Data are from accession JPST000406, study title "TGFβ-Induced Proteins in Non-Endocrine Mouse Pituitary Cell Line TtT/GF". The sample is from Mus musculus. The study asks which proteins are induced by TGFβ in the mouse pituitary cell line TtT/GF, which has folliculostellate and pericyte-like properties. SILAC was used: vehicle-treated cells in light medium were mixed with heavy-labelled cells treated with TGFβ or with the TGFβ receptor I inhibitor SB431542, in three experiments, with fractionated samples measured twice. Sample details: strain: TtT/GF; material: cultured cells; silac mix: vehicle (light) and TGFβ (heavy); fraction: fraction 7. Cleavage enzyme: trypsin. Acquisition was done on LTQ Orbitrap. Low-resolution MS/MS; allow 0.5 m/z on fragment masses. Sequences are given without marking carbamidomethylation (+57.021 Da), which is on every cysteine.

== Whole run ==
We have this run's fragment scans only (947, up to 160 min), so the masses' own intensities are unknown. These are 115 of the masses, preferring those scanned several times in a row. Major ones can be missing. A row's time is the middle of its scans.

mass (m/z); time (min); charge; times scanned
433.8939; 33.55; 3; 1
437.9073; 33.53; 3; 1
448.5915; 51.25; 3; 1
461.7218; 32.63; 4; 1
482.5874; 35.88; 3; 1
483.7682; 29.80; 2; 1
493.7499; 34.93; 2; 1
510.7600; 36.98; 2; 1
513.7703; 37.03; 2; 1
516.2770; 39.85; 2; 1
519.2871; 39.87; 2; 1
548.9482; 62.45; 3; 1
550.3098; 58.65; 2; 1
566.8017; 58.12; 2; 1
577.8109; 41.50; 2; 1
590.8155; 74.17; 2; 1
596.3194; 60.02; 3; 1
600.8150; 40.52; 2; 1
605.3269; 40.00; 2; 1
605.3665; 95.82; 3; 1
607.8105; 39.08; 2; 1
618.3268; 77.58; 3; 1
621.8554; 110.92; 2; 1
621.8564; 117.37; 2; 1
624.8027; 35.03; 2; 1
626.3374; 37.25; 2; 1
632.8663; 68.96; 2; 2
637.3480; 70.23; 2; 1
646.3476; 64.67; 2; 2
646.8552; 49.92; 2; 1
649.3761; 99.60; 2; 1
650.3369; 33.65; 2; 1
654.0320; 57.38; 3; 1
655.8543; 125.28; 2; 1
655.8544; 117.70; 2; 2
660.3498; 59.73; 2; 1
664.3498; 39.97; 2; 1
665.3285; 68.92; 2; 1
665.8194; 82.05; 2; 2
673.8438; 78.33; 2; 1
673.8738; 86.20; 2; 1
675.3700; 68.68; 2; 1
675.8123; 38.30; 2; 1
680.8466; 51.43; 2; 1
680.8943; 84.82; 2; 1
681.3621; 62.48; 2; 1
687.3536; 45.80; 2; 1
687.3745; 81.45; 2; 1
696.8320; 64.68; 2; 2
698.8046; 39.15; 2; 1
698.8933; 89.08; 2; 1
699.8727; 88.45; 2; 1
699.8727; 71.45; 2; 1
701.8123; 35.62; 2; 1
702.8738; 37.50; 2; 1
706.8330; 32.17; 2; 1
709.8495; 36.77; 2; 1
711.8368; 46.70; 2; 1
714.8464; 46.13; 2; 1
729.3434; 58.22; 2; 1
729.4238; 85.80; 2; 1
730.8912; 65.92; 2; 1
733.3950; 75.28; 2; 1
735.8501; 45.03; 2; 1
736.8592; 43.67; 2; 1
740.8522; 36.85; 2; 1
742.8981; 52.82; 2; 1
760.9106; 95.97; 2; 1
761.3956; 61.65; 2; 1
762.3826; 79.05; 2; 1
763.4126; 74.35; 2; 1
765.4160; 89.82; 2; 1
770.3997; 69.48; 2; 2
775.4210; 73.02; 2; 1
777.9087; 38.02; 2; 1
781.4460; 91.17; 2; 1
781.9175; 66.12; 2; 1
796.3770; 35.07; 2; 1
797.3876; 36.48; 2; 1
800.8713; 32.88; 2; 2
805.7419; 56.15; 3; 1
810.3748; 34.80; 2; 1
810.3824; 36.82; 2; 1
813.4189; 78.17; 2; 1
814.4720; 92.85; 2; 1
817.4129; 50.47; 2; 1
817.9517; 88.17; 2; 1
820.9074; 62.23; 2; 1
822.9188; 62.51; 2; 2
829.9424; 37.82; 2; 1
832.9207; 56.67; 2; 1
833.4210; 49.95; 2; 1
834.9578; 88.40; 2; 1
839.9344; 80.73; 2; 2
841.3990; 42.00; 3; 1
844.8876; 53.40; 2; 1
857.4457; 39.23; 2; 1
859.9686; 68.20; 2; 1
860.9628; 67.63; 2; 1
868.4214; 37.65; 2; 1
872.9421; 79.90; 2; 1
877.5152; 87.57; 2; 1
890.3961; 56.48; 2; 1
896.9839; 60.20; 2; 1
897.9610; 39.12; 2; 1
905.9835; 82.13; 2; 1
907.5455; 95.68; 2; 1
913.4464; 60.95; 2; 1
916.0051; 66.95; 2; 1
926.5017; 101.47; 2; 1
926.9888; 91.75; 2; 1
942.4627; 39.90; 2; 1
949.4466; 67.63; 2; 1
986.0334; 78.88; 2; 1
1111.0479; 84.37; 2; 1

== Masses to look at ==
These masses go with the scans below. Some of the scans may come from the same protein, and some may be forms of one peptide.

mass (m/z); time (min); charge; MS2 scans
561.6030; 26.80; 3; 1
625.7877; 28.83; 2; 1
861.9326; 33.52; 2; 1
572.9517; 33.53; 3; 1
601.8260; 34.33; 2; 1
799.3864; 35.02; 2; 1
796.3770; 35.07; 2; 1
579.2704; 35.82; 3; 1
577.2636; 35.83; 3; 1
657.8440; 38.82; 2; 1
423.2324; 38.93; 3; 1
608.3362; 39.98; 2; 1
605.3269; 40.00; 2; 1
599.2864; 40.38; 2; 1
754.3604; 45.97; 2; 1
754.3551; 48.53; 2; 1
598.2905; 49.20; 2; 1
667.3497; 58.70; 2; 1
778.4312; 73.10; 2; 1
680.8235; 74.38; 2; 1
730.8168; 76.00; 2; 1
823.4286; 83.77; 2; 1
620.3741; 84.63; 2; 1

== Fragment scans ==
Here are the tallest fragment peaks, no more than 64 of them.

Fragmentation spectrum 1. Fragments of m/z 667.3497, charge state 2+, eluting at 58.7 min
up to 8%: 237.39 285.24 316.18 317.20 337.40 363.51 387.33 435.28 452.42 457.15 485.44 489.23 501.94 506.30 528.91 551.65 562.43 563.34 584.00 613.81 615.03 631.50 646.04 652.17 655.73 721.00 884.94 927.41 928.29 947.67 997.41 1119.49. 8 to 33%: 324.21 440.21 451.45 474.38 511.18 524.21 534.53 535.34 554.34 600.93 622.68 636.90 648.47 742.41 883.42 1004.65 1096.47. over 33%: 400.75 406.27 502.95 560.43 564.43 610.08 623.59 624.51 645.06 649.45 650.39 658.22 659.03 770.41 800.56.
Fragment matches:
| m/z | ion |
|---|---|
| 337.40 | y3 +VGR[+6.0201] |
| 451.45 | y4 +N |
| 564.43 | y5 +I |
| 800.56 | y7 +HV |
| 400.75 | y7 2+ |
| 947.67 | y8 +F |
| 474.38 | y8 2+ |
| 1004.65 | y9 +G |
| 502.95 | y9 2+ |
| 560.43 | y10 2+ +D |
| 610.08 | y11 2+ +V |
| 387.33 | b4 |
| 534.53 | b5 +F |
| 770.41 | b7 +HV |
| 883.42 | b8 +I |
| 997.41 | b9 +N |
| 1096.47 | b10 +V |
| 600.93 | y11-H2O 2+ |
| 506.30 | a5 |
| 742.41 | a7 |
| 658.22 | prec-H2O 2+ |
| 452.42 | y4 iso1 |
Candidate peptides:
* DVDGFHVINVGR[+6.0201] (0.99)

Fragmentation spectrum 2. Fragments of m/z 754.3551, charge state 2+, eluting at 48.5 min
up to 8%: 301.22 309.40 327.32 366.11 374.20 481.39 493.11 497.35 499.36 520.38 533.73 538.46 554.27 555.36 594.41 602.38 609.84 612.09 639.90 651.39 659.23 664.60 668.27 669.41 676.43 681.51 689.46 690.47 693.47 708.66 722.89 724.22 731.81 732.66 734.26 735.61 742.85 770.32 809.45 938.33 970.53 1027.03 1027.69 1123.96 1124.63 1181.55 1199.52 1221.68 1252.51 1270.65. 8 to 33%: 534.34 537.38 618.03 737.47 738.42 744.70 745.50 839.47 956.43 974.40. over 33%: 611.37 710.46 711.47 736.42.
Fragment matches:
| m/z | ion |
|---|---|
| 309.40 | y3 +AGR[+6.0201] |
| 534.34 | y6 +PGA |
| 681.51 | y7 +F |
| 738.42 | y8 +G |
| 839.47 | y9 +T |
| 970.53 | y10 +M |
| 1124.63 | y12 +PG |
| 611.37 | y13 2+ +P |
| 639.90 | y14 2+ +G |
| 668.27 | y15 2+ +G |
| 669.41 | b8 |
| 770.32 | b9 +T |
| 974.40 | b11 +GF |
| 1199.52 | b14 +PGA |
| 1270.65 | b15 +A |
| 602.38 | y13-H2O 2+ |
| 651.39 | b8-H2O |
| 956.43 | b11-H2O |
Candidate peptides:
* GDGGPPGMTGFPGAAGR[+6.0201] (0.99)

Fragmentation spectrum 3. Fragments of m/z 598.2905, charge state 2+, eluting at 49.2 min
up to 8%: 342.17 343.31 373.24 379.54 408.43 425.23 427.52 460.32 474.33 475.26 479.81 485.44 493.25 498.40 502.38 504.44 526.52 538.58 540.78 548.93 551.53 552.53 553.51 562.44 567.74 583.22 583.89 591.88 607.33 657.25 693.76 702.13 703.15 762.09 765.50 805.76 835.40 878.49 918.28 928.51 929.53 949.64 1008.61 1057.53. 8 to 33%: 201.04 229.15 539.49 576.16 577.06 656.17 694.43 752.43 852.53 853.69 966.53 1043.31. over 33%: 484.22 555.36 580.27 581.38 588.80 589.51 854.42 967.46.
Fragment matches:
| m/z | ion |
|---|---|
| 373.24 | y3 +GYK[+6.0201] |
| 460.32 | y4 +S |
| 607.33 | y5 +F |
| 694.43 | y6 +S |
| 854.42 | y7 +C |
| 967.46 | y8 +L |
| 548.93 | y9 2+ +E |
| 229.15 | b2 +VE |
| 342.17 | b3 +L |
| 502.38 | b4 +C |
| 201.04 | a2 |
| 474.33 | a4 |
| 484.22 | b4-H2O or y8 2+ |
| 589.51 | prec-H2O 2+ |
Candidate peptides:
* VELCSFSGYK[+6.0201] (0.99)

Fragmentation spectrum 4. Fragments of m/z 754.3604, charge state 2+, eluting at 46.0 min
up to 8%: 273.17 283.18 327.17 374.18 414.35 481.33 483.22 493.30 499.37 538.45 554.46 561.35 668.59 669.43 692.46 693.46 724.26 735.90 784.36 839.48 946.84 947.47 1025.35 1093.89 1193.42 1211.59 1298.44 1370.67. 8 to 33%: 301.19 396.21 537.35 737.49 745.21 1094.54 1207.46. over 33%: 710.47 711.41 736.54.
Fragment matches:
| m/z | ion |
|---|---|
| 483.22 | y5 |
| 669.43 | y7 +GE |
| 784.36 | y8 +D |
| 947.47 | y9 +Y |
| 1094.54 | y10 +F |
| 1207.46 | y11 +L |
| 1370.67 | y12 +Y |
| 301.19 | b2 +HY |
| 724.26 | b5 +LFY |
| 839.48 | b6 +D |
| 1025.35 | b8 +GE |
| 1211.59 | b10 +SV |
| 273.17 | a2 |
| 396.21 | y4 or b3-H2O |
| 745.21 | prec-H2O 2+ |
Candidate peptides:
* HYLFYDGESVSGK[+6.0201] (0.99)

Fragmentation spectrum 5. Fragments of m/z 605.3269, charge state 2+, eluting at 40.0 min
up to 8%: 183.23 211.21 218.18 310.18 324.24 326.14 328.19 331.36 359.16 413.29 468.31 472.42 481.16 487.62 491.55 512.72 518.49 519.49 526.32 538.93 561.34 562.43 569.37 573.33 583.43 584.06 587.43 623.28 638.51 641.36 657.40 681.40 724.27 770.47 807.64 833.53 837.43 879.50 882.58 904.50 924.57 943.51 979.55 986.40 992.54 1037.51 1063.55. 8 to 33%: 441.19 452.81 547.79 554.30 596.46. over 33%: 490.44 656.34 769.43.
Fragment matches:
| m/z | ion |
|---|---|
| 218.18 | y2 +AK |
| 468.31 | y4 +HL |
| 569.37 | y5 +T |
| 656.34 | y6 +S |
| 769.43 | y7 +I |
| 882.58 | y8 +I |
| 979.55 | y9 +P |
| 490.44 | y9 2+ |
| 547.79 | y10 2+ +D |
| 328.19 | b3 +DDP |
| 441.19 | b4 +I |
| 554.30 | b5 +I |
| 641.36 | b6 +S |
| 879.50 | b8 +TH |
| 992.54 | b9 +L |
| 1063.55 | b10 +A |
| 413.29 | a4 |
| 596.46 | prec-H2O 2+ |
| 657.40 | y6 iso1 |
| 770.47 | y7 iso1 |
Candidate peptides:
* DDPIISTHLAK (0.99)

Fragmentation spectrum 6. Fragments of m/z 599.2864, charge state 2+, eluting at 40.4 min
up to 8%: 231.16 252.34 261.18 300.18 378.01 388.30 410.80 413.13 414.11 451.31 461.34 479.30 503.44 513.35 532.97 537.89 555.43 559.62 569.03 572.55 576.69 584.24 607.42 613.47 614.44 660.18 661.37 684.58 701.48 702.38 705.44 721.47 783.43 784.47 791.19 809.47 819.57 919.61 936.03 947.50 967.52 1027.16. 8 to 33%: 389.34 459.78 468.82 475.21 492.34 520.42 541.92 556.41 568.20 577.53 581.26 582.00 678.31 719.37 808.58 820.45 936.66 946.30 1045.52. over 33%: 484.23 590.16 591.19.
Fragment matches:
| m/z | ion |
|---|---|
| 252.34 | y2 +VK[+6.0201] |
| 389.34 | y3 +H |
| 520.42 | y4 +M |
| 719.37 | y6 +QA |
| 820.45 | y7 +T |
| 967.52 | y8 +F |
| 484.23 | y8 2+ |
| 541.92 | y9 2+ +D |
| 231.16 | b2 +DD |
| 479.30 | b4 +FT |
| 607.42 | b5 +Q |
| 678.31 | b6 +A |
| 946.30 | b8 +MH |
| 1045.52 | b9 +V |
| 702.38 | y6-NH3 |
| 461.34 | b4-H2O |
| 451.31 | a4 |
| 590.16 | prec-H2O 2+ |
Candidate peptides:
* DDFTQAMHVK[+6.0201] (0.99)

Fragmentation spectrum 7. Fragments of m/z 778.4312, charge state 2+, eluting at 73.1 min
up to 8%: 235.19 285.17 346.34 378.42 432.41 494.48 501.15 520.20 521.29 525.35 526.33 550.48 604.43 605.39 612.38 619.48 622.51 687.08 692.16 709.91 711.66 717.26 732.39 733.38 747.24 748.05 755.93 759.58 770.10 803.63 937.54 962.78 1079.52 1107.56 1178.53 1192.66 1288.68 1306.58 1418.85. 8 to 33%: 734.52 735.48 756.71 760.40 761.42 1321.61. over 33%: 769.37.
Fragment matches:
| m/z | ion |
|---|---|
| 619.48 | y6 |
| 1192.66 | y11 |
| 1321.61 | y12 +E |
| 709.91 | y13 2+ +P |
| 235.19 | b2 +HP |
| 1178.53 | b11 |
| 1306.58 | b12 +Q |
| 769.37 | prec-H2O 2+ |
Candidate peptides:
* HPELFEALGIAQPK[+6.0201] (0.99)

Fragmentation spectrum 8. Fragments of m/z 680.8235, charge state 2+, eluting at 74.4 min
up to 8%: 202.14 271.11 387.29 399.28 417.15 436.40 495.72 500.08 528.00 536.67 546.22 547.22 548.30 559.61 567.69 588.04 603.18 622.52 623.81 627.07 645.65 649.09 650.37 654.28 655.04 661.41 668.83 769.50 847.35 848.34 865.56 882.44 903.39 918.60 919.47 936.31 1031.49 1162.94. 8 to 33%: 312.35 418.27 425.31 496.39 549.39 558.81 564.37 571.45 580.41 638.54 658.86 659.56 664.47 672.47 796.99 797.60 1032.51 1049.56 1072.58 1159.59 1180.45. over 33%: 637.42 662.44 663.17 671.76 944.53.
Fragment matches:
| m/z | ion |
|---|---|
| 312.35 | y2 +MR[+6.0201] |
| 425.31 | y3 +L |
| 496.39 | y4 +A |
| 797.60 | y6 +DW |
| 944.53 | y7 +F |
| 1072.58 | y8 +Q |
| 1159.59 | y9 +S |
| 580.41 | y9 2+ |
| 623.81 | y10 2+ +S |
| 202.14 | b2 +NS |
| 417.15 | b4 +SQ |
| 564.37 | b5 +F |
| 936.31 | b8 +DWA |
| 1049.56 | b9 +L |
| 1180.45 | b10 +M |
| 571.45 | y9-H2O 2+ |
| 271.11 | b3-H2O |
| 546.22 | b5-H2O |
| 661.41 | b6-H2O |
| 847.35 | b7-H2O |
| 848.34 | b7-NH3 |
| 919.47 | b8-NH3 |
| 1031.49 | b9-H2O |
| 1032.51 | b9-NH3 |
| 671.76 | prec-H2O 2+ |
Candidate peptides:
* NSSQFDWALMR[+6.0201] (0.99)

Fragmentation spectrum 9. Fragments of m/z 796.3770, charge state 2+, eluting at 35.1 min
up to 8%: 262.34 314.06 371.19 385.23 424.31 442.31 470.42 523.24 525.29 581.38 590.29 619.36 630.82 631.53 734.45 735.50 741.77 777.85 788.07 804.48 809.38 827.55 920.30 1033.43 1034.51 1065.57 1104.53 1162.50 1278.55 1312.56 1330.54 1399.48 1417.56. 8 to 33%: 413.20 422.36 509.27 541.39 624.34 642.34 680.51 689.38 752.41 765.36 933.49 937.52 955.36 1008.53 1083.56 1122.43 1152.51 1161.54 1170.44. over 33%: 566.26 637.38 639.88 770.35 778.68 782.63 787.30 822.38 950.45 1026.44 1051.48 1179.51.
Fragment matches:
| m/z | ion |
|---|---|
| 422.36 | y3 +CSR |
| 509.27 | y4 +S |
| 566.26 | y5 +G |
| 637.38 | y6 +A |
| 765.36 | y7 +Q |
| 822.38 | y8 +G |
| 950.45 | y9 +Q |
| 1051.48 | y10 +T |
| 1122.43 | y11 +A |
| 1179.51 | y12 +G |
| 590.29 | y12 2+ |
| 1278.55 | y13 +V |
| 639.88 | y13 2+ |
| 689.38 | y14 2+ +V |
| 314.06 | b3 +VDV |
| 413.20 | b4 +V |
| 470.42 | b5 +G |
| 541.39 | b6 +A |
| 642.34 | b7 +T |
| 770.35 | b8 +Q |
| 827.55 | b9 +G |
| 955.36 | b10 +Q |
| 1026.44 | b11 +A |
| 1083.56 | b12 +G |
| 1330.54 | b14 +SC |
| 1417.56 | b15 +S |
| 619.36 | y6-H2O |
| 804.48 | y8-H2O |
| 933.49 | y9-NH3 |
| 1033.43 | y10-H2O |
| 1034.51 | y10-NH3 |
| 1104.53 | y11-H2O |
| 1161.54 | y12-H2O |
| 581.38 | y12-H2O 2+ |
| 630.82 | y13-H2O 2+ |
| 680.51 | y14-H2O 2+ |
| 523.24 | b6-H2O |
| 624.34 | b7-H2O |
| 752.41 | b8-H2O |
| 809.38 | b9-H2O |
| 937.52 | b10-H2O |
| 1008.53 | b11-H2O |
| 1065.57 | b12-H2O |
| 1152.51 | b13-H2O |
| 1312.56 | b14-H2O |
| 385.23 | a4 |
| 442.31 | a5 |
| 787.30 | prec-H2O 2+ |
Candidate peptides:
* VDVVGATQGQAGSCSR (0.99)

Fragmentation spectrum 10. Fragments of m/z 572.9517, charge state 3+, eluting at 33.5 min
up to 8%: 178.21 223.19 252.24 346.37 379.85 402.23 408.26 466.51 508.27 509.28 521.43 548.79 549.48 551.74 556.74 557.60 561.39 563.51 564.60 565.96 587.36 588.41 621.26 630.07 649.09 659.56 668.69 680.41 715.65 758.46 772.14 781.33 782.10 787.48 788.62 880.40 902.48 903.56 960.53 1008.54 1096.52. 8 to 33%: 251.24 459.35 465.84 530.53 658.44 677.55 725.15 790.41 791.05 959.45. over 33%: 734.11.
Fragment matches:
| m/z | ion |
|---|---|
| 459.35 | y5 |
| 587.36 | y6 +Q |
| 658.44 | y7 +A |
| 787.48 | y8 +E |
| 902.48 | y9 +D |
| 959.45 | y10 +G |
| 1096.52 | y11 +H |
| 548.79 | y11 2+ |
| 677.55 | y14 2+ +GAE |
| 734.11 | y15 2+ +L |
| 790.41 | y16 2+ +L |
| 251.24 | b2 +HL |
| 758.46 | b7 |
| 379.85 | b7 2+ |
| 408.26 | b8 2+ +G |
| 465.84 | b9 2+ +D |
| 530.53 | b10 2+ +E |
| 565.96 | b11 2+ +A |
| 630.07 | b12 2+ +Q |
| 725.15 | y15-H2O 2+ |
| 346.37 | b3-H2O |
| 223.19 | a2 |
| 588.41 | y6 iso1 |
| 659.56 | y7 iso1 |
| 788.62 | y8 iso1 |
| 903.56 | y9 iso1 |
| 960.53 | y10 iso1 |
Candidate peptides:
* HLLGAEHGDEAQGGGLR (0.99)

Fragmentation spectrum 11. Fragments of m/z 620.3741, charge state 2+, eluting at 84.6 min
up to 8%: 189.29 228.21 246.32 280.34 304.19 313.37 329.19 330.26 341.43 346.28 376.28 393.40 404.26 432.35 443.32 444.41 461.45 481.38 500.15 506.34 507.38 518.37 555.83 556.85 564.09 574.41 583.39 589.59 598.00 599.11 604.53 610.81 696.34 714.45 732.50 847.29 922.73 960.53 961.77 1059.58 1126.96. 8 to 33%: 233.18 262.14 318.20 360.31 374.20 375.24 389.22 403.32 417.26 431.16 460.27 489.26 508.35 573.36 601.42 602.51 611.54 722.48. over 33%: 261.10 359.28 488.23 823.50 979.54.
Fragment matches:
| m/z | ion |
|---|---|
| 280.34 | y2 +VR[+6.0201] |
| 393.40 | y3 +I |
| 508.35 | y4 +D |
| 722.48 | y6 +TL |
| 823.50 | y7 +T |
| 979.54 | y9 +GV |
| 261.10 | b2 +IF |
| 318.20 | b3 +G |
| 417.26 | b4 +V |
| 518.37 | b5 +T |
| 732.50 | b7 +TL |
| 960.53 | b9 +DI |
| 1059.58 | b10 +V |
| 403.32 | y7-H2O 2+ |
| 601.42 | b6-H2O |
| 714.45 | b7-H2O |
| 233.18 | a2 |
| 389.22 | a4 |
| 611.54 | prec-H2O 2+ |
Candidate peptides:
* IFGVTTLDIVR[+6.0201] (0.99)

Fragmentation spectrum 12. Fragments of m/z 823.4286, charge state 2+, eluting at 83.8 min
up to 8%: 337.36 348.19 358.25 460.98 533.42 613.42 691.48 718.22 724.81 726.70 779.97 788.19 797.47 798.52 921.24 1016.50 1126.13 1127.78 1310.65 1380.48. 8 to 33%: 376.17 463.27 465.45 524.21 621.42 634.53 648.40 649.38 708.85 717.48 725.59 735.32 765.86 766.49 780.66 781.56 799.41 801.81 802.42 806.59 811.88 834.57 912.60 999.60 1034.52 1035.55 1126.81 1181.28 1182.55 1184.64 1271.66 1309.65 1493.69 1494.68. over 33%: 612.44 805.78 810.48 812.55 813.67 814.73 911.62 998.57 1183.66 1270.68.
Fragment matches:
| m/z | ion |
|---|---|
| 337.36 | y3 +ALK[+6.0201] |
| 465.45 | y4 +Q |
| 612.44 | y5 +F |
| 725.59 | y6 +L |
| 812.55 | y7 +S |
| 911.62 | y8 +V |
| 998.57 | y9 +S |
| 1126.81 | y10 +Q |
| 1183.66 | y11 +G |
| 1270.68 | y12 +S |
| 717.48 | y13 2+ +Y |
| 765.86 | y14 2+ +P |
| 376.17 | b3 +DPY |
| 463.27 | b4 +S |
| 648.40 | b6 +GQ |
| 735.32 | b7 +S |
| 1034.52 | b10 +VSL |
| 1309.65 | b12 +FQ |
| 1493.69 | b14 +AL |
| 358.25 | b3-H2O |
| 718.22 | b7-NH3 |
| 1016.50 | b10-H2O |
| 348.19 | a3 |
| 814.73 | prec-H2O 2+ |
| 613.42 | y5 iso1 |
| 649.38 | b6 iso1 |
| 726.70 | y6 iso1 |
| 813.67 | y7 iso1 |
| 912.60 | y8 iso1 |
| 999.60 | y9 iso1 |
| 1035.55 | b10 iso1 |
| 1127.78 | y10 iso1 |
| 1184.64 | y11 iso1 |
| 1271.66 | y12 iso1 |
| 1310.65 | b12 iso1 |
Candidate peptides:
* DPYSGQSVSLFQALK[+6.0201] (0.99)

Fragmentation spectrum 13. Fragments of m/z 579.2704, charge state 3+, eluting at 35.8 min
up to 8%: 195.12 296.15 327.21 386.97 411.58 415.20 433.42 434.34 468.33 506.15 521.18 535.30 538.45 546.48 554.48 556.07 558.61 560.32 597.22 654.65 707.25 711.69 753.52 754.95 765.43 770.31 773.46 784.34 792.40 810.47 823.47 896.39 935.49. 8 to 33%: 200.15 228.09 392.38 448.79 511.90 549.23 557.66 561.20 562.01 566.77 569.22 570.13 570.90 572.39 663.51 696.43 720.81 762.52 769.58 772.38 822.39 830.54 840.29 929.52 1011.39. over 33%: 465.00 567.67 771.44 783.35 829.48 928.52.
Fragment matches:
| m/z | ion |
|---|---|
| 549.23 | y5 |
| 696.43 | y6 +F |
| 783.35 | y7 +S |
| 392.38 | y7 2+ |
| 896.39 | y8 +I |
| 448.79 | y8 2+ |
| 1011.39 | y9 +D |
| 506.15 | y9 2+ |
| 570.13 | y10 2+ +Q |
| 663.51 | y12 2+ +SV |
| 771.44 | y14 2+ +TD |
| 195.12 | b2 +GH |
| 296.15 | b3 +T |
| 597.22 | b6 +DSV |
| 840.29 | b8 +QD |
| 792.40 | b15 2+ |
| 765.43 | y7-H2O |
| 762.52 | y14-H2O 2+ |
| 707.25 | b7-H2O |
| 822.39 | b8-H2O |
| 935.49 | b9-H2O |
| 511.90 | b10-H2O 2+ |
| 569.22 | a6 |
| 720.81 | y13 2+ or b13 2+ |
| 784.34 | y7 iso1 |
| 823.47 | b8-H2O iso1 |
Candidate peptides:
* GHTDSVQDISFDHSGK[+6.0201] (0.99)

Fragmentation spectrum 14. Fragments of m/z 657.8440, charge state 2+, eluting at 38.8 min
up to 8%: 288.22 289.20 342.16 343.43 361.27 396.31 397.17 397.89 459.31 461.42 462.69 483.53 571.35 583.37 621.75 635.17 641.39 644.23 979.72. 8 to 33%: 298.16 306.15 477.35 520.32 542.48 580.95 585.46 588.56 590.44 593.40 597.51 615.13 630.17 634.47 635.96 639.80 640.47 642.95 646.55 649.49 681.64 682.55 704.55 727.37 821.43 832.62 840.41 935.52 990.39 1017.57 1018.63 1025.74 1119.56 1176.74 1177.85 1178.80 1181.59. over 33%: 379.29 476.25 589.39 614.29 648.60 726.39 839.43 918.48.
Fragment matches:
| m/z | ion |
|---|---|
| 379.29 | y3 +PEK[+6.0201] |
| 476.25 | y4 +P |
| 589.39 | y5 +L |
| 704.55 | y6 +D |
| 918.48 | y8 +TL |
| 1017.57 | y9 +V |
| 298.16 | b2 +HC |
| 397.17 | b3 +V |
| 306.15 | b5 2+ +TL |
| 726.39 | b6 +D |
| 839.43 | b7 +L |
| 361.27 | y3-H2O |
| 459.31 | y4-NH3 |
| 571.35 | y5-H2O |
| 593.40 | b5-H2O |
| 821.43 | b7-H2O |
| 583.37 | a5 |
| 648.60 | prec-H2O 2+ |
| 590.44 | y5 iso1 |
| 727.37 | b6 iso1 |
| 1018.63 | y9 iso1 |
Candidate peptides:
* HCVTLDLPPEK[+6.0201] (0.99)

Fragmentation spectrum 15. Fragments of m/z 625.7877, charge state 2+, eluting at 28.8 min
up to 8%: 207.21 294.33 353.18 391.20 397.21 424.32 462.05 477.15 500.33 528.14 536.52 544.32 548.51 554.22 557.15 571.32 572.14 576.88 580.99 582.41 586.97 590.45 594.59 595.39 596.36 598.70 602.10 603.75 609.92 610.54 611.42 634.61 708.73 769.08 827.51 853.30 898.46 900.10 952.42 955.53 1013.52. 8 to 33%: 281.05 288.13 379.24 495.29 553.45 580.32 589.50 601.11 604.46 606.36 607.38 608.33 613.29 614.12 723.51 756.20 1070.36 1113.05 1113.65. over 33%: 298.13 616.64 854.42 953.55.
Fragment matches:
| m/z | ion |
|---|---|
| 353.18 | y3 +GDR[+6.0201] |
| 424.32 | y4 +A |
| 495.29 | y5 +A |
| 723.51 | y7 +VE |
| 854.42 | y8 +M |
| 953.55 | y9 +V |
| 1113.65 | y10 +C |
| 298.13 | b2 +HC |
| 397.21 | b3 +V |
| 528.14 | b4 +M |
| 756.20 | b6 +VE |
| 827.51 | b7 +A |
| 898.46 | b8 +A |
| 955.53 | b9 +G |
| 1070.36 | b10 +D |
| 606.36 | y6-H2O |
| 607.38 | y6-NH3 |
| 281.05 | b2-NH3 |
| 379.24 | b3-H2O |
| 500.33 | a4 |
| 616.64 | prec-H2O 2+ |
Candidate peptides:
* HCVMVEAAGDR[+6.0201] (0.99)

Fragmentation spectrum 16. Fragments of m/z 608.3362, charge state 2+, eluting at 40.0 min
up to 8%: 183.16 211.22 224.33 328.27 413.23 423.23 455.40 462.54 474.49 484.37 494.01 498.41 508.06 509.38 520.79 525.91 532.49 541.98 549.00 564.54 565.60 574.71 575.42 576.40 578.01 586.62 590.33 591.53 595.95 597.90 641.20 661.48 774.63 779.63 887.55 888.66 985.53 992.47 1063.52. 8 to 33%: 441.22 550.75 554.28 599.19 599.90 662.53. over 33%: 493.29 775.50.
Against scan 5, the neutral mass is about 6.02 Da heavier. Shared peaks include that scan's b3, b4, b5, b6, b9 and b10. Moved by the same mass: scan 5's y4 to 474.49, y5 to 575.42, y6 to 662.53, y7 to 775.50, y8 to 888.66.
Fragment matches:
| m/z | ion |
|---|---|
| 474.49 | y4 |
| 575.42 | y5 +T |
| 662.53 | y6 +S |
| 775.50 | y7 +I |
| 888.66 | y8 +I |
| 985.53 | y9 +P |
| 493.29 | y9 2+ |
| 550.75 | y10 2+ +D |
| 328.27 | b3 +DDP |
| 441.22 | b4 +I |
| 554.28 | b5 +I |
| 641.20 | b6 +S |
| 992.47 | b9 +THL |
| 1063.52 | b10 +A |
| 484.37 | y9-H2O 2+ |
| 413.23 | a4 |
| 599.19 | prec-H2O 2+ |
| 576.40 | y5 iso1 |
Candidate peptides:
* DDPIISTHLAK[+6.0201] (0.99)

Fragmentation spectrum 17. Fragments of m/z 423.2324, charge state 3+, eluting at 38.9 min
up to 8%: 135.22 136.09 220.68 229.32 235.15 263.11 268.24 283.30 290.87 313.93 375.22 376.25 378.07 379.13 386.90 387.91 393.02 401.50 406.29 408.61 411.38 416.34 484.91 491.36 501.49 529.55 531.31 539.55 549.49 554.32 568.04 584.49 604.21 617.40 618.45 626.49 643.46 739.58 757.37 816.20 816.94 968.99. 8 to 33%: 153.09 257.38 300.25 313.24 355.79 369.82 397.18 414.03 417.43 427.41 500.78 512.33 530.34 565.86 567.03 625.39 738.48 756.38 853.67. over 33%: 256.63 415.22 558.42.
Fragment matches:
| m/z | ion |
|---|---|
| 153.09 | y1 +K[+6.0201] |
| 268.24 | y2 +D |
| 415.22 | y3 +F |
| 530.34 | y4 +D |
| 643.46 | y5 +I |
| 756.38 | y6 +L |
| 484.91 | y8 2+ +PD |
| 565.86 | y9 2+ +R[+6.0201] |
| 300.25 | b2 +HR[+6.0201] |
| 397.18 | b3 +P |
| 512.33 | b4 +D |
| 256.63 | b4 2+ |
| 625.39 | b5 +L |
| 738.48 | b6 +I |
| 427.41 | b7 2+ +D |
| 500.78 | b8 2+ +F |
| 558.42 | b9 2+ +D |
| 313.24 | b5 2+ or y5-H2O 2+ |
| 369.82 | b6 2+ or y6-H2O 2+ |
| 417.43 | prec-H2O 3+ |
| 416.34 | y3 iso1 |
| 531.31 | y4 iso1 |
| 626.49 | b5 iso1 |
| 739.58 | b6 iso1 |
| 757.37 | y6 iso1 |
Candidate peptides:
* HR[+6.0201]PDLIDFDK[+6.0201] (0.99)

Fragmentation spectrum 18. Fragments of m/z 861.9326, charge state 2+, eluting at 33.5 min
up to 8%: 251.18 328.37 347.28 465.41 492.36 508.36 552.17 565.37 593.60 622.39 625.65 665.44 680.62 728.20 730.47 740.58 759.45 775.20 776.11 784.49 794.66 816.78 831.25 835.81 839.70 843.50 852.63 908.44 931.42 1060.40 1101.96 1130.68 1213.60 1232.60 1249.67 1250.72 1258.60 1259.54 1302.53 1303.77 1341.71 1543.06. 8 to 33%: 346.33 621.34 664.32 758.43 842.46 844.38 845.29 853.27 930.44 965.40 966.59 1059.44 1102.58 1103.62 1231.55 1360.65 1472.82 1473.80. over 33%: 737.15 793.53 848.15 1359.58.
Compared with scan 10, this peptide measures about 6.02 Da heavier. Shared peaks include that scan's b2 and b7. Moved by the same mass: scan 10's y5 to 465.41, y7 to 664.32, y9 to 908.44, y10 to 965.40, y11 to 1102.58.
Fragment matches:
| m/z | ion |
|---|---|
| 465.41 | y5 |
| 664.32 | y7 +AQ |
| 908.44 | y9 +DE |
| 965.40 | y10 +G |
| 1102.58 | y11 +H |
| 1231.55 | y12 +E |
| 1302.53 | y13 +A |
| 1359.58 | y14 +G |
| 1472.82 | y15 +L |
| 737.15 | y15 2+ |
| 251.18 | b2 +HL |
| 492.36 | b5 +LGA |
| 621.34 | b6 +E |
| 758.43 | b7 +H |
| 930.44 | b9 +GD |
| 1059.44 | b10 +E |
| 1258.60 | b12 +AQ |
| 1213.60 | y12-H2O |
| 1341.71 | y14-H2O |
| 784.49 | y16-H2O 2+ |
| 346.33 | b3-H2O |
| 730.47 | a7 |
| 793.53 | y8 or y16 2+ |
| 853.27 | prec-H2O 2+ |
| 622.39 | b6 iso1 |
| 665.44 | y7 iso1 |
| 759.45 | b7 iso1 |
| 931.42 | b9 iso1 |
| 966.59 | y10 iso1 |
| 1060.40 | b10 iso1 |
| 1103.62 | y11 iso1 |
| 1232.60 | y12 iso1 |
| 1259.54 | b12 iso1 |
| 1360.65 | y14 iso1 |
| 1473.80 | y15 iso1 |
Candidate peptides:
* HLLGAEHGDEAQGGGLR[+6.0201] (0.99)

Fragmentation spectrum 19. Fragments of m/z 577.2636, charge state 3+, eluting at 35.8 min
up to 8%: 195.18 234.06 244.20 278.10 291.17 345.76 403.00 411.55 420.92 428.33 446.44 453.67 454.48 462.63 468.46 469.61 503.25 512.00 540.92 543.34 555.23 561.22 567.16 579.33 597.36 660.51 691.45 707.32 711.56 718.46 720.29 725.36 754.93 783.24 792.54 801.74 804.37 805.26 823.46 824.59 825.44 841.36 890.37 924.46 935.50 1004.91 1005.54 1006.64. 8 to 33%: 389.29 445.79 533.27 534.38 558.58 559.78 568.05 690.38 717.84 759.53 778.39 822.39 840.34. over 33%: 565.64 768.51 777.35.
Compared with scan 13, this peptide measures about 6.02 Da lighter. Shared peaks include scan 13's b2, b6, b8 and b15 2+. Shifted by that mass, divided by the ion's charge: that scan's y5 to 543.34, y6 to 690.38, y7 to 777.35, y7 2+ to 389.29, y8 2+ to 445.79.
Fragment matches:
| m/z | ion |
|---|---|
| 291.17 | y3 +SGK |
| 428.33 | y4 +H |
| 543.34 | y5 +D |
| 690.38 | y6 +F |
| 777.35 | y7 +S |
| 389.29 | y7 2+ |
| 445.79 | y8 2+ +I |
| 1005.54 | y9 +D |
| 503.25 | y9 2+ |
| 660.51 | y12 2+ +SVQ |
| 717.84 | y13 2+ +D |
| 768.51 | y14 2+ +T |
| 195.18 | b2 +GH |
| 597.36 | b6 |
| 725.36 | b7 +Q |
| 840.34 | b8 +D |
| 420.92 | b8 2+ |
| 792.54 | b15 2+ |
| 579.33 | b6-H2O |
| 707.32 | b7-H2O |
| 822.39 | b8-H2O |
| 935.50 | b9-H2O |
| 558.58 | y15 3+ or y10-H2O 2+ |
| 759.53 | y14-H2O 2+ or y7-H2O |
| 691.45 | y6 iso1 |
| 778.39 | y7 iso1 |
| 823.46 | b8-H2O iso1 |
| 841.36 | b8 iso1 |
| 1006.64 | y9 iso1 |
Candidate peptides:
* GHTDSVQDISFDHSGK (0.99)

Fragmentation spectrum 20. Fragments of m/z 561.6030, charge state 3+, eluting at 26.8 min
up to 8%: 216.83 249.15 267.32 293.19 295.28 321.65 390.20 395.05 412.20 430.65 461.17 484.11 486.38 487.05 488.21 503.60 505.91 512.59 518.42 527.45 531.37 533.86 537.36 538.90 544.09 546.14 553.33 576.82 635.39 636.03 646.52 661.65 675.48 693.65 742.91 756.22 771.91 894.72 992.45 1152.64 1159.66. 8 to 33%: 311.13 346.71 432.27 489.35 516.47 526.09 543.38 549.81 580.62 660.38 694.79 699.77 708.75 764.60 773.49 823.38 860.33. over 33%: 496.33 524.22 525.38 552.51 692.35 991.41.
Fragment matches:
| m/z | ion |
|---|---|
| 295.28 | y2 +NR[+6.0201] |
| 432.27 | y3 +H |
| 531.37 | y4 +V |
| 660.38 | y5 +E |
| 823.38 | y6 +Y |
| 412.20 | y6 2+ |
| 991.41 | y8 +PA |
| 496.33 | y8 2+ |
| 1159.66 | y10 +PA |
| 580.62 | y10 2+ |
| 708.75 | y12 2+ +EQ |
| 773.49 | y13 2+ +E |
| 524.22 | b4 |
| 311.13 | b5 2+ +P |
| 692.35 | b6 +A |
| 346.71 | b6 2+ |
| 860.33 | b8 +PA |
| 1152.64 | b10 +YE |
| 576.82 | b10 2+ |
| 694.79 | b12 2+ +VH |
| 699.77 | y12-H2O 2+ |
| 764.60 | y13-H2O 2+ |
| 249.15 | b2-H2O |
| 992.45 | y8 iso1 |
Candidate peptides:
* HEEQPAPAYEVHNR[+6.0201] (0.99)

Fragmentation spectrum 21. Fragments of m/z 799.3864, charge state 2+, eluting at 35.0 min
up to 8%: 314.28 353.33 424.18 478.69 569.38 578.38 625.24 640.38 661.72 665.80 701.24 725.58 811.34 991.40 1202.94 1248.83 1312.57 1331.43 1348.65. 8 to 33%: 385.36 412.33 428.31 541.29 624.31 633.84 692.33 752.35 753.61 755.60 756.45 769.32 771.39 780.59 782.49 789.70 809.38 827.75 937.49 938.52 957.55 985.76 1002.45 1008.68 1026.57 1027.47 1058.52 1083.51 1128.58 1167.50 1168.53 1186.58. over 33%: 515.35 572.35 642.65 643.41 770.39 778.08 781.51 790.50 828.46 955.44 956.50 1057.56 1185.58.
Relative to scan 9, this peptide measures about 6.02 Da heavier. Shared peaks include scan 9's b3, b6, b8, b10, b11 and b12. Moved by the same mass: scan 9's y3 to 428.31, y4 to 515.35, y5 to 572.35, y6 to 643.41, y7 to 771.39.
Fragment matches:
| m/z | ion |
|---|---|
| 428.31 | y3 +CSR[+6.0201] |
| 515.35 | y4 +S |
| 572.35 | y5 +G |
| 643.41 | y6 +A |
| 771.39 | y7 +Q |
| 828.46 | y8 +G |
| 956.50 | y9 +Q |
| 478.69 | y9 2+ |
| 1057.56 | y10 +T |
| 1128.58 | y11 +A |
| 1185.58 | y12 +G |
| 692.33 | y14 2+ +VV |
| 314.28 | b3 +VDV |
| 541.29 | b6 +VGA |
| 770.39 | b8 +TQ |
| 955.44 | b10 +GQ |
| 1026.57 | b11 +A |
| 1083.51 | b12 +G |
| 811.34 | y8-NH3 |
| 1167.50 | y12-H2O |
| 1168.53 | y12-NH3 |
| 633.84 | y13-H2O 2+ |
| 624.31 | b7-H2O |
| 937.49 | b10-H2O |
| 1008.68 | b11-H2O |
| 1312.57 | b14-H2O |
| 385.36 | a4 |
| 790.50 | prec-H2O 2+ |
| 957.55 | y9 iso1 |
| 1027.47 | b11 iso1 |
| 1058.52 | y10 iso1 |
| 1186.58 | y12 iso1 |
Candidate peptides:
* VDVVGATQGQAGSCSR[+6.0201] (0.99)

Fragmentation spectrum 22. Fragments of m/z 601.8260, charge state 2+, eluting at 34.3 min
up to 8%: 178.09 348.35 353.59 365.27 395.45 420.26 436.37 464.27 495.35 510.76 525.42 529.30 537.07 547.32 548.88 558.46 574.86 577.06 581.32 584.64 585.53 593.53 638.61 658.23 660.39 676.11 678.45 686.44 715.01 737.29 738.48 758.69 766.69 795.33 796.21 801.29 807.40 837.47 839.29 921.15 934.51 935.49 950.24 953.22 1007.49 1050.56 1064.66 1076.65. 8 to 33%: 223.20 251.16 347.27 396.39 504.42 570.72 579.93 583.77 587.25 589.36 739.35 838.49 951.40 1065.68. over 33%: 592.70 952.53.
Fragment matches:
| m/z | ion |
|---|---|
| 396.39 | y4 |
| 525.42 | y5 +E |
| 739.35 | y7 +TI |
| 838.49 | y8 +V |
| 952.53 | y9 +N |
| 1065.68 | y10 +I |
| 251.16 | b2 +HI |
| 365.27 | b3 +N |
| 464.27 | b4 +V |
| 678.45 | b6 +TI |
| 807.40 | b7 +E |
| 1050.56 | b10 +GGE |
| 934.51 | y9-H2O |
| 935.49 | y9-NH3 |
| 347.27 | b3-H2O |
| 547.32 | b5-H2O |
| 660.39 | b6-H2O |
| 223.20 | a2 |
| 592.70 | prec-H2O 2+ |
| 839.29 | y8 iso1 |
Candidate peptides:
* HINVTIEGGEK[+6.0201] (0.99)

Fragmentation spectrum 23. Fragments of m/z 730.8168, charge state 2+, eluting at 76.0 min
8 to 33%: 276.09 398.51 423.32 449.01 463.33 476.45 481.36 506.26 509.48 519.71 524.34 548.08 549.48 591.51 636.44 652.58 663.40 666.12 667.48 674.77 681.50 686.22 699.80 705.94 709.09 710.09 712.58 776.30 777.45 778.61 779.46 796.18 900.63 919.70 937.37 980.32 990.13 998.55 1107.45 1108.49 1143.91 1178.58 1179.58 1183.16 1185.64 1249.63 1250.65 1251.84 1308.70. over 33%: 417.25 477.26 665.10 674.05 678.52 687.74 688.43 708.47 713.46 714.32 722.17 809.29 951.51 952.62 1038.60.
Fragment matches:
| m/z | ion |
|---|---|
| 463.33 | y3 +YFK[+6.0201] |
| 591.51 | y4 +Q |
| 678.52 | y5 +S |
| 1038.60 | y8 +TQM |
| 1185.64 | y9 +F |
| 276.09 | b2 +CD |
| 423.32 | b3 +F |
| 524.34 | b4 +T |
| 998.55 | b8 |
| 1308.70 | b10 +YF |
| 506.26 | b4-H2O |
| 722.17 | prec-H2O 2+ |
Candidate peptides:
* CDFTQMSQYFK[+6.0201] (0.99)

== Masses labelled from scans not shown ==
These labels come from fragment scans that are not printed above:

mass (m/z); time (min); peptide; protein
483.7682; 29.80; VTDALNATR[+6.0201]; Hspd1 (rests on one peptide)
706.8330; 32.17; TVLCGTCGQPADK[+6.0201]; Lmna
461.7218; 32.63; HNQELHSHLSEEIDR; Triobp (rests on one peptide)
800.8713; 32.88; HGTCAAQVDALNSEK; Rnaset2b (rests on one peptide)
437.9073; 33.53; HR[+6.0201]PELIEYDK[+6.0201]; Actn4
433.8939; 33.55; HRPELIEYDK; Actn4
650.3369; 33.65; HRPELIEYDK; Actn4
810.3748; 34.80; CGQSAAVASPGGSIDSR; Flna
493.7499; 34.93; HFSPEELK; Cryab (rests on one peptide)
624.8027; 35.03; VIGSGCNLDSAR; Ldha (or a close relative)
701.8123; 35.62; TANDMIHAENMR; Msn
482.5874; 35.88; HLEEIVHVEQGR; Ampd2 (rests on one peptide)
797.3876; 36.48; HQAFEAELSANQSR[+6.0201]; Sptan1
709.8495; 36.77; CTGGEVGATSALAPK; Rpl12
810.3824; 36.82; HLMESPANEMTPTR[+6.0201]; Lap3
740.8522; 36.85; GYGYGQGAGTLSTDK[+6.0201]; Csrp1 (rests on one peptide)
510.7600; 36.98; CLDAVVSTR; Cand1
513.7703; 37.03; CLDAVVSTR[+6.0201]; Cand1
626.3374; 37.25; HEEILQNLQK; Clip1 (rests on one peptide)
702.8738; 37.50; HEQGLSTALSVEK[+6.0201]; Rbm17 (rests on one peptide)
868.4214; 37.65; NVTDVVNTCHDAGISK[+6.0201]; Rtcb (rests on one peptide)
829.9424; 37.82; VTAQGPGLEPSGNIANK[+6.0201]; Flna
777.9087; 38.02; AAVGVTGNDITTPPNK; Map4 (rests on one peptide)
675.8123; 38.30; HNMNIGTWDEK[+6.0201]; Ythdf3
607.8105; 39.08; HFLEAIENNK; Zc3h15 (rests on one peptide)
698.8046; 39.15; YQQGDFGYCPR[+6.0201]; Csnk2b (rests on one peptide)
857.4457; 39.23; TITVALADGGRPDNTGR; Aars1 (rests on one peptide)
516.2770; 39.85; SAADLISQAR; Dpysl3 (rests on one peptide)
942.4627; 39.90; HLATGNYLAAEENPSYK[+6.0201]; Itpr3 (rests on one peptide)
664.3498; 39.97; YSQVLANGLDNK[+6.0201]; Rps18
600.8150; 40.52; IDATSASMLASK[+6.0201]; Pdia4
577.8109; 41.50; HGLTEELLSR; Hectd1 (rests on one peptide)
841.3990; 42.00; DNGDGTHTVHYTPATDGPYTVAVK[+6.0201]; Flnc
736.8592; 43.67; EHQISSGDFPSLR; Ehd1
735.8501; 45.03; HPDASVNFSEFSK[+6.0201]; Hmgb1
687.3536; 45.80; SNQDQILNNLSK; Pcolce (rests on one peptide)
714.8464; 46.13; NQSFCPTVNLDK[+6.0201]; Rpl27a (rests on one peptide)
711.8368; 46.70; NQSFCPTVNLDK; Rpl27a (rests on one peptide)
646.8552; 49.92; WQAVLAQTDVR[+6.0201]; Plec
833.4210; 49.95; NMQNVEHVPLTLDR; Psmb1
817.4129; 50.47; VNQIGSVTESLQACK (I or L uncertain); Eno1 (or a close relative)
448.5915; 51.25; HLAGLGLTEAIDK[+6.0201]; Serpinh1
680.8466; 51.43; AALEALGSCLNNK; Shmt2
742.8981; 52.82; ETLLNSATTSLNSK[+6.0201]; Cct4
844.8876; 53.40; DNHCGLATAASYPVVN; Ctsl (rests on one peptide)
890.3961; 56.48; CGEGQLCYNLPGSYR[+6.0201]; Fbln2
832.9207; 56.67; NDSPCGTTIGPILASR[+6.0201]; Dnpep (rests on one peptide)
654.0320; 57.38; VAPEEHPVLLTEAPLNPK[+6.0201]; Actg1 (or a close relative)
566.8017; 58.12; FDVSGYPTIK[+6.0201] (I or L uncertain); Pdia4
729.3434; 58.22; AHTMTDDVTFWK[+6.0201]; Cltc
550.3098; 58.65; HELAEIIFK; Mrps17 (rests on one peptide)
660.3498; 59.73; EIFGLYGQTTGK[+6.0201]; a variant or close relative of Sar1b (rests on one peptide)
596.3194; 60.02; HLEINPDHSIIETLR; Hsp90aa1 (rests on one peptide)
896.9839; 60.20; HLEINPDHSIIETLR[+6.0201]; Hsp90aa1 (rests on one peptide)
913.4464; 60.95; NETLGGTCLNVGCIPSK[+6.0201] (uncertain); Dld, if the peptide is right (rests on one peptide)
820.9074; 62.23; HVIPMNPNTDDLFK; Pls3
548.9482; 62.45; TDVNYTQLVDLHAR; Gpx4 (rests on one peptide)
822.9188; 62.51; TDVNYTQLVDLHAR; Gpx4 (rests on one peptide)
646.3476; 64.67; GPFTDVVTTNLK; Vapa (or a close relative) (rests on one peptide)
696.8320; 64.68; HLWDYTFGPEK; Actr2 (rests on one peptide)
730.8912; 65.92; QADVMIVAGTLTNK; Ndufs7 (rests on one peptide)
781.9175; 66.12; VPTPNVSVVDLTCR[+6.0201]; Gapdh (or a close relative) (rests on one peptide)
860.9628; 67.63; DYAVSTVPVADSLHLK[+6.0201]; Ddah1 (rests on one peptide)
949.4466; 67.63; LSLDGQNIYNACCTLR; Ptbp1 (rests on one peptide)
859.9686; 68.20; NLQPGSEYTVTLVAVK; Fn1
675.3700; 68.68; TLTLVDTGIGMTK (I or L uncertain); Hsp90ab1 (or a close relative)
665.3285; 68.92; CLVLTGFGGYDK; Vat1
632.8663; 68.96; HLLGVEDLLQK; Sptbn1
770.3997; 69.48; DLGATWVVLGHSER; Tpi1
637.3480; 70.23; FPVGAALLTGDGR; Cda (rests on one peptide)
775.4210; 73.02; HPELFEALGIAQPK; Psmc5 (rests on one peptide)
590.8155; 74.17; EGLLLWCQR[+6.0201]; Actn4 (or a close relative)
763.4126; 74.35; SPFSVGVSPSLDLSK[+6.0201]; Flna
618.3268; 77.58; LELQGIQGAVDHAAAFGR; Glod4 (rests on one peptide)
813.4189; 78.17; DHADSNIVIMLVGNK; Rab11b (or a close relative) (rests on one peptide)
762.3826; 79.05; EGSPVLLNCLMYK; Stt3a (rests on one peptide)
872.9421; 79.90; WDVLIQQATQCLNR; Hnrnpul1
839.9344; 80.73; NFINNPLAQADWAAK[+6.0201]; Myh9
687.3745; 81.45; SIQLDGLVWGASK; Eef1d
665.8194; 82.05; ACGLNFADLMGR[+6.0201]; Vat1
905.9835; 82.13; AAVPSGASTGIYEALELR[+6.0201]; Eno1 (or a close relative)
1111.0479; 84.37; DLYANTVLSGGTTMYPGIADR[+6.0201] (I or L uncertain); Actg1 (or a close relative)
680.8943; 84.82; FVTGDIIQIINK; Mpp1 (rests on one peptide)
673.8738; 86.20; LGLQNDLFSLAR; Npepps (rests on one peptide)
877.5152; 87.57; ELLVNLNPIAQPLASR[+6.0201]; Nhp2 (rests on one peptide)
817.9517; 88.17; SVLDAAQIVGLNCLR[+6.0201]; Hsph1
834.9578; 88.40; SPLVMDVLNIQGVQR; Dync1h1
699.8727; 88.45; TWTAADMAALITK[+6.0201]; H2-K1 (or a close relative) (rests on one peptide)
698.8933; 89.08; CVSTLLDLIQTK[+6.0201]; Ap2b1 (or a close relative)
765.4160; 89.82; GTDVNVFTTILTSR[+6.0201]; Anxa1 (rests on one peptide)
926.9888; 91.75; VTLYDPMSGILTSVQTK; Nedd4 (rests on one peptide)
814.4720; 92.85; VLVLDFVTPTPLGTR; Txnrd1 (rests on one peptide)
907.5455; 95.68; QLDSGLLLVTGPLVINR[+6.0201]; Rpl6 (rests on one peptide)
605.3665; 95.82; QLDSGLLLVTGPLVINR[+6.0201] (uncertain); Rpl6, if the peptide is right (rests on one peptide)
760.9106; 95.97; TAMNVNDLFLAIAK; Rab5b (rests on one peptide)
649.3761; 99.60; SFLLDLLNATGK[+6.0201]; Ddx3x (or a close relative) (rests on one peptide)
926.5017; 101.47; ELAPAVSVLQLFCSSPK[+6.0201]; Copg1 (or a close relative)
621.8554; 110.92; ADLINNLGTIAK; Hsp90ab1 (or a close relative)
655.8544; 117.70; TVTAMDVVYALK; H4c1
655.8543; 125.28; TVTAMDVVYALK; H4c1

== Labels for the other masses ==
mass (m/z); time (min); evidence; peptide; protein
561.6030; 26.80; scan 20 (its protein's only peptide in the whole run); HEEQPAPAYEVHNR[+6.0201]; Tjp1 (rests on one peptide)
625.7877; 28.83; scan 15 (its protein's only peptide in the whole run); HCVMVEAAGDR[+6.0201]; Ric8a (rests on one peptide)
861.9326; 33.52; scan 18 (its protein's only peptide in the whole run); HLLGAEHGDEAQGGGLR[+6.0201]; Wdr18 (rests on one peptide)
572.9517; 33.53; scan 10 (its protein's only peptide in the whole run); HLLGAEHGDEAQGGGLR; Wdr18 (rests on one peptide)
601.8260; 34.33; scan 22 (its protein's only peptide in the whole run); HINVTIEGGEK[+6.0201]; Abcc1 (rests on one peptide)
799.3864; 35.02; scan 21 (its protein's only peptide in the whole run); VDVVGATQGQAGSCSR[+6.0201]; Eif4b (rests on one peptide)
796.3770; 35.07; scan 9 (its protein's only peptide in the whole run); VDVVGATQGQAGSCSR; Eif4b (rests on one peptide)
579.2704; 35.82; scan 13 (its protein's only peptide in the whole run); GHTDSVQDISFDHSGK[+6.0201]; Pafah1b1 (rests on one peptide)
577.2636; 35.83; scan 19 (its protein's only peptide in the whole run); GHTDSVQDISFDHSGK; Pafah1b1 (rests on one peptide)
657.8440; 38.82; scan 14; HCVTLDLPPEK[+6.0201]; Lrpprc
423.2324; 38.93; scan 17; HR[+6.0201]PDLIDFDK[+6.0201]; Sptbn1 (or a close relative)
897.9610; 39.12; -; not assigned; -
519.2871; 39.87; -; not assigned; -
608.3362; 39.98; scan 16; DDPIISTHLAK[+6.0201]; Psmd11
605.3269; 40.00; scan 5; DDPIISTHLAK; Psmd11
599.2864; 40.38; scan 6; DDFTQAMHVK[+6.0201]; Lrpprc
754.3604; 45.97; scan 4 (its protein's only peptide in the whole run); HYLFYDGESVSGK[+6.0201]; Vps26a (rests on one peptide)
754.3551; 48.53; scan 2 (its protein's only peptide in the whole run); GDGGPPGMTGFPGAAGR[+6.0201]; Col1a2 (rests on one peptide)
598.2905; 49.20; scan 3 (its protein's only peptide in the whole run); VELCSFSGYK[+6.0201]; Rpl24 (rests on one peptide)
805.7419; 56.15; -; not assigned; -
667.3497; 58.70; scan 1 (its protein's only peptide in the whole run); DVDGFHVINVGR[+6.0201]; Mthfd2 (rests on one peptide)
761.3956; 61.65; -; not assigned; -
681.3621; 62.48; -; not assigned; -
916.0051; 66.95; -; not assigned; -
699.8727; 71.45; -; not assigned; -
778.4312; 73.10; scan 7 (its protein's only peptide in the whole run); HPELFEALGIAQPK[+6.0201]; Psmc5 (rests on one peptide)
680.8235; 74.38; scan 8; NSSQFDWALMR[+6.0201]; Lrpprc
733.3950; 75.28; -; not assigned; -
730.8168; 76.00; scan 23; CDFTQMSQYFK[+6.0201]; Top1
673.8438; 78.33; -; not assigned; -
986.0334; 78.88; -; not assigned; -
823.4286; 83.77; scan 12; DPYSGQSVSLFQALK[+6.0201]; Plec
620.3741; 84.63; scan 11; IFGVTTLDIVR[+6.0201]; Mdh2
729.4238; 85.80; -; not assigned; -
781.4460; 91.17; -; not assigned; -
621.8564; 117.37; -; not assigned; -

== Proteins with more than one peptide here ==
- Scans 6, 8 and 14: 3 peptides of Leucine-rich PPR motif-containing protein, mitochondrial (Lrpprc, Q6PB66). These scans cover residues 78-88, 378-388 and 1080-1089 of its 1392 residues.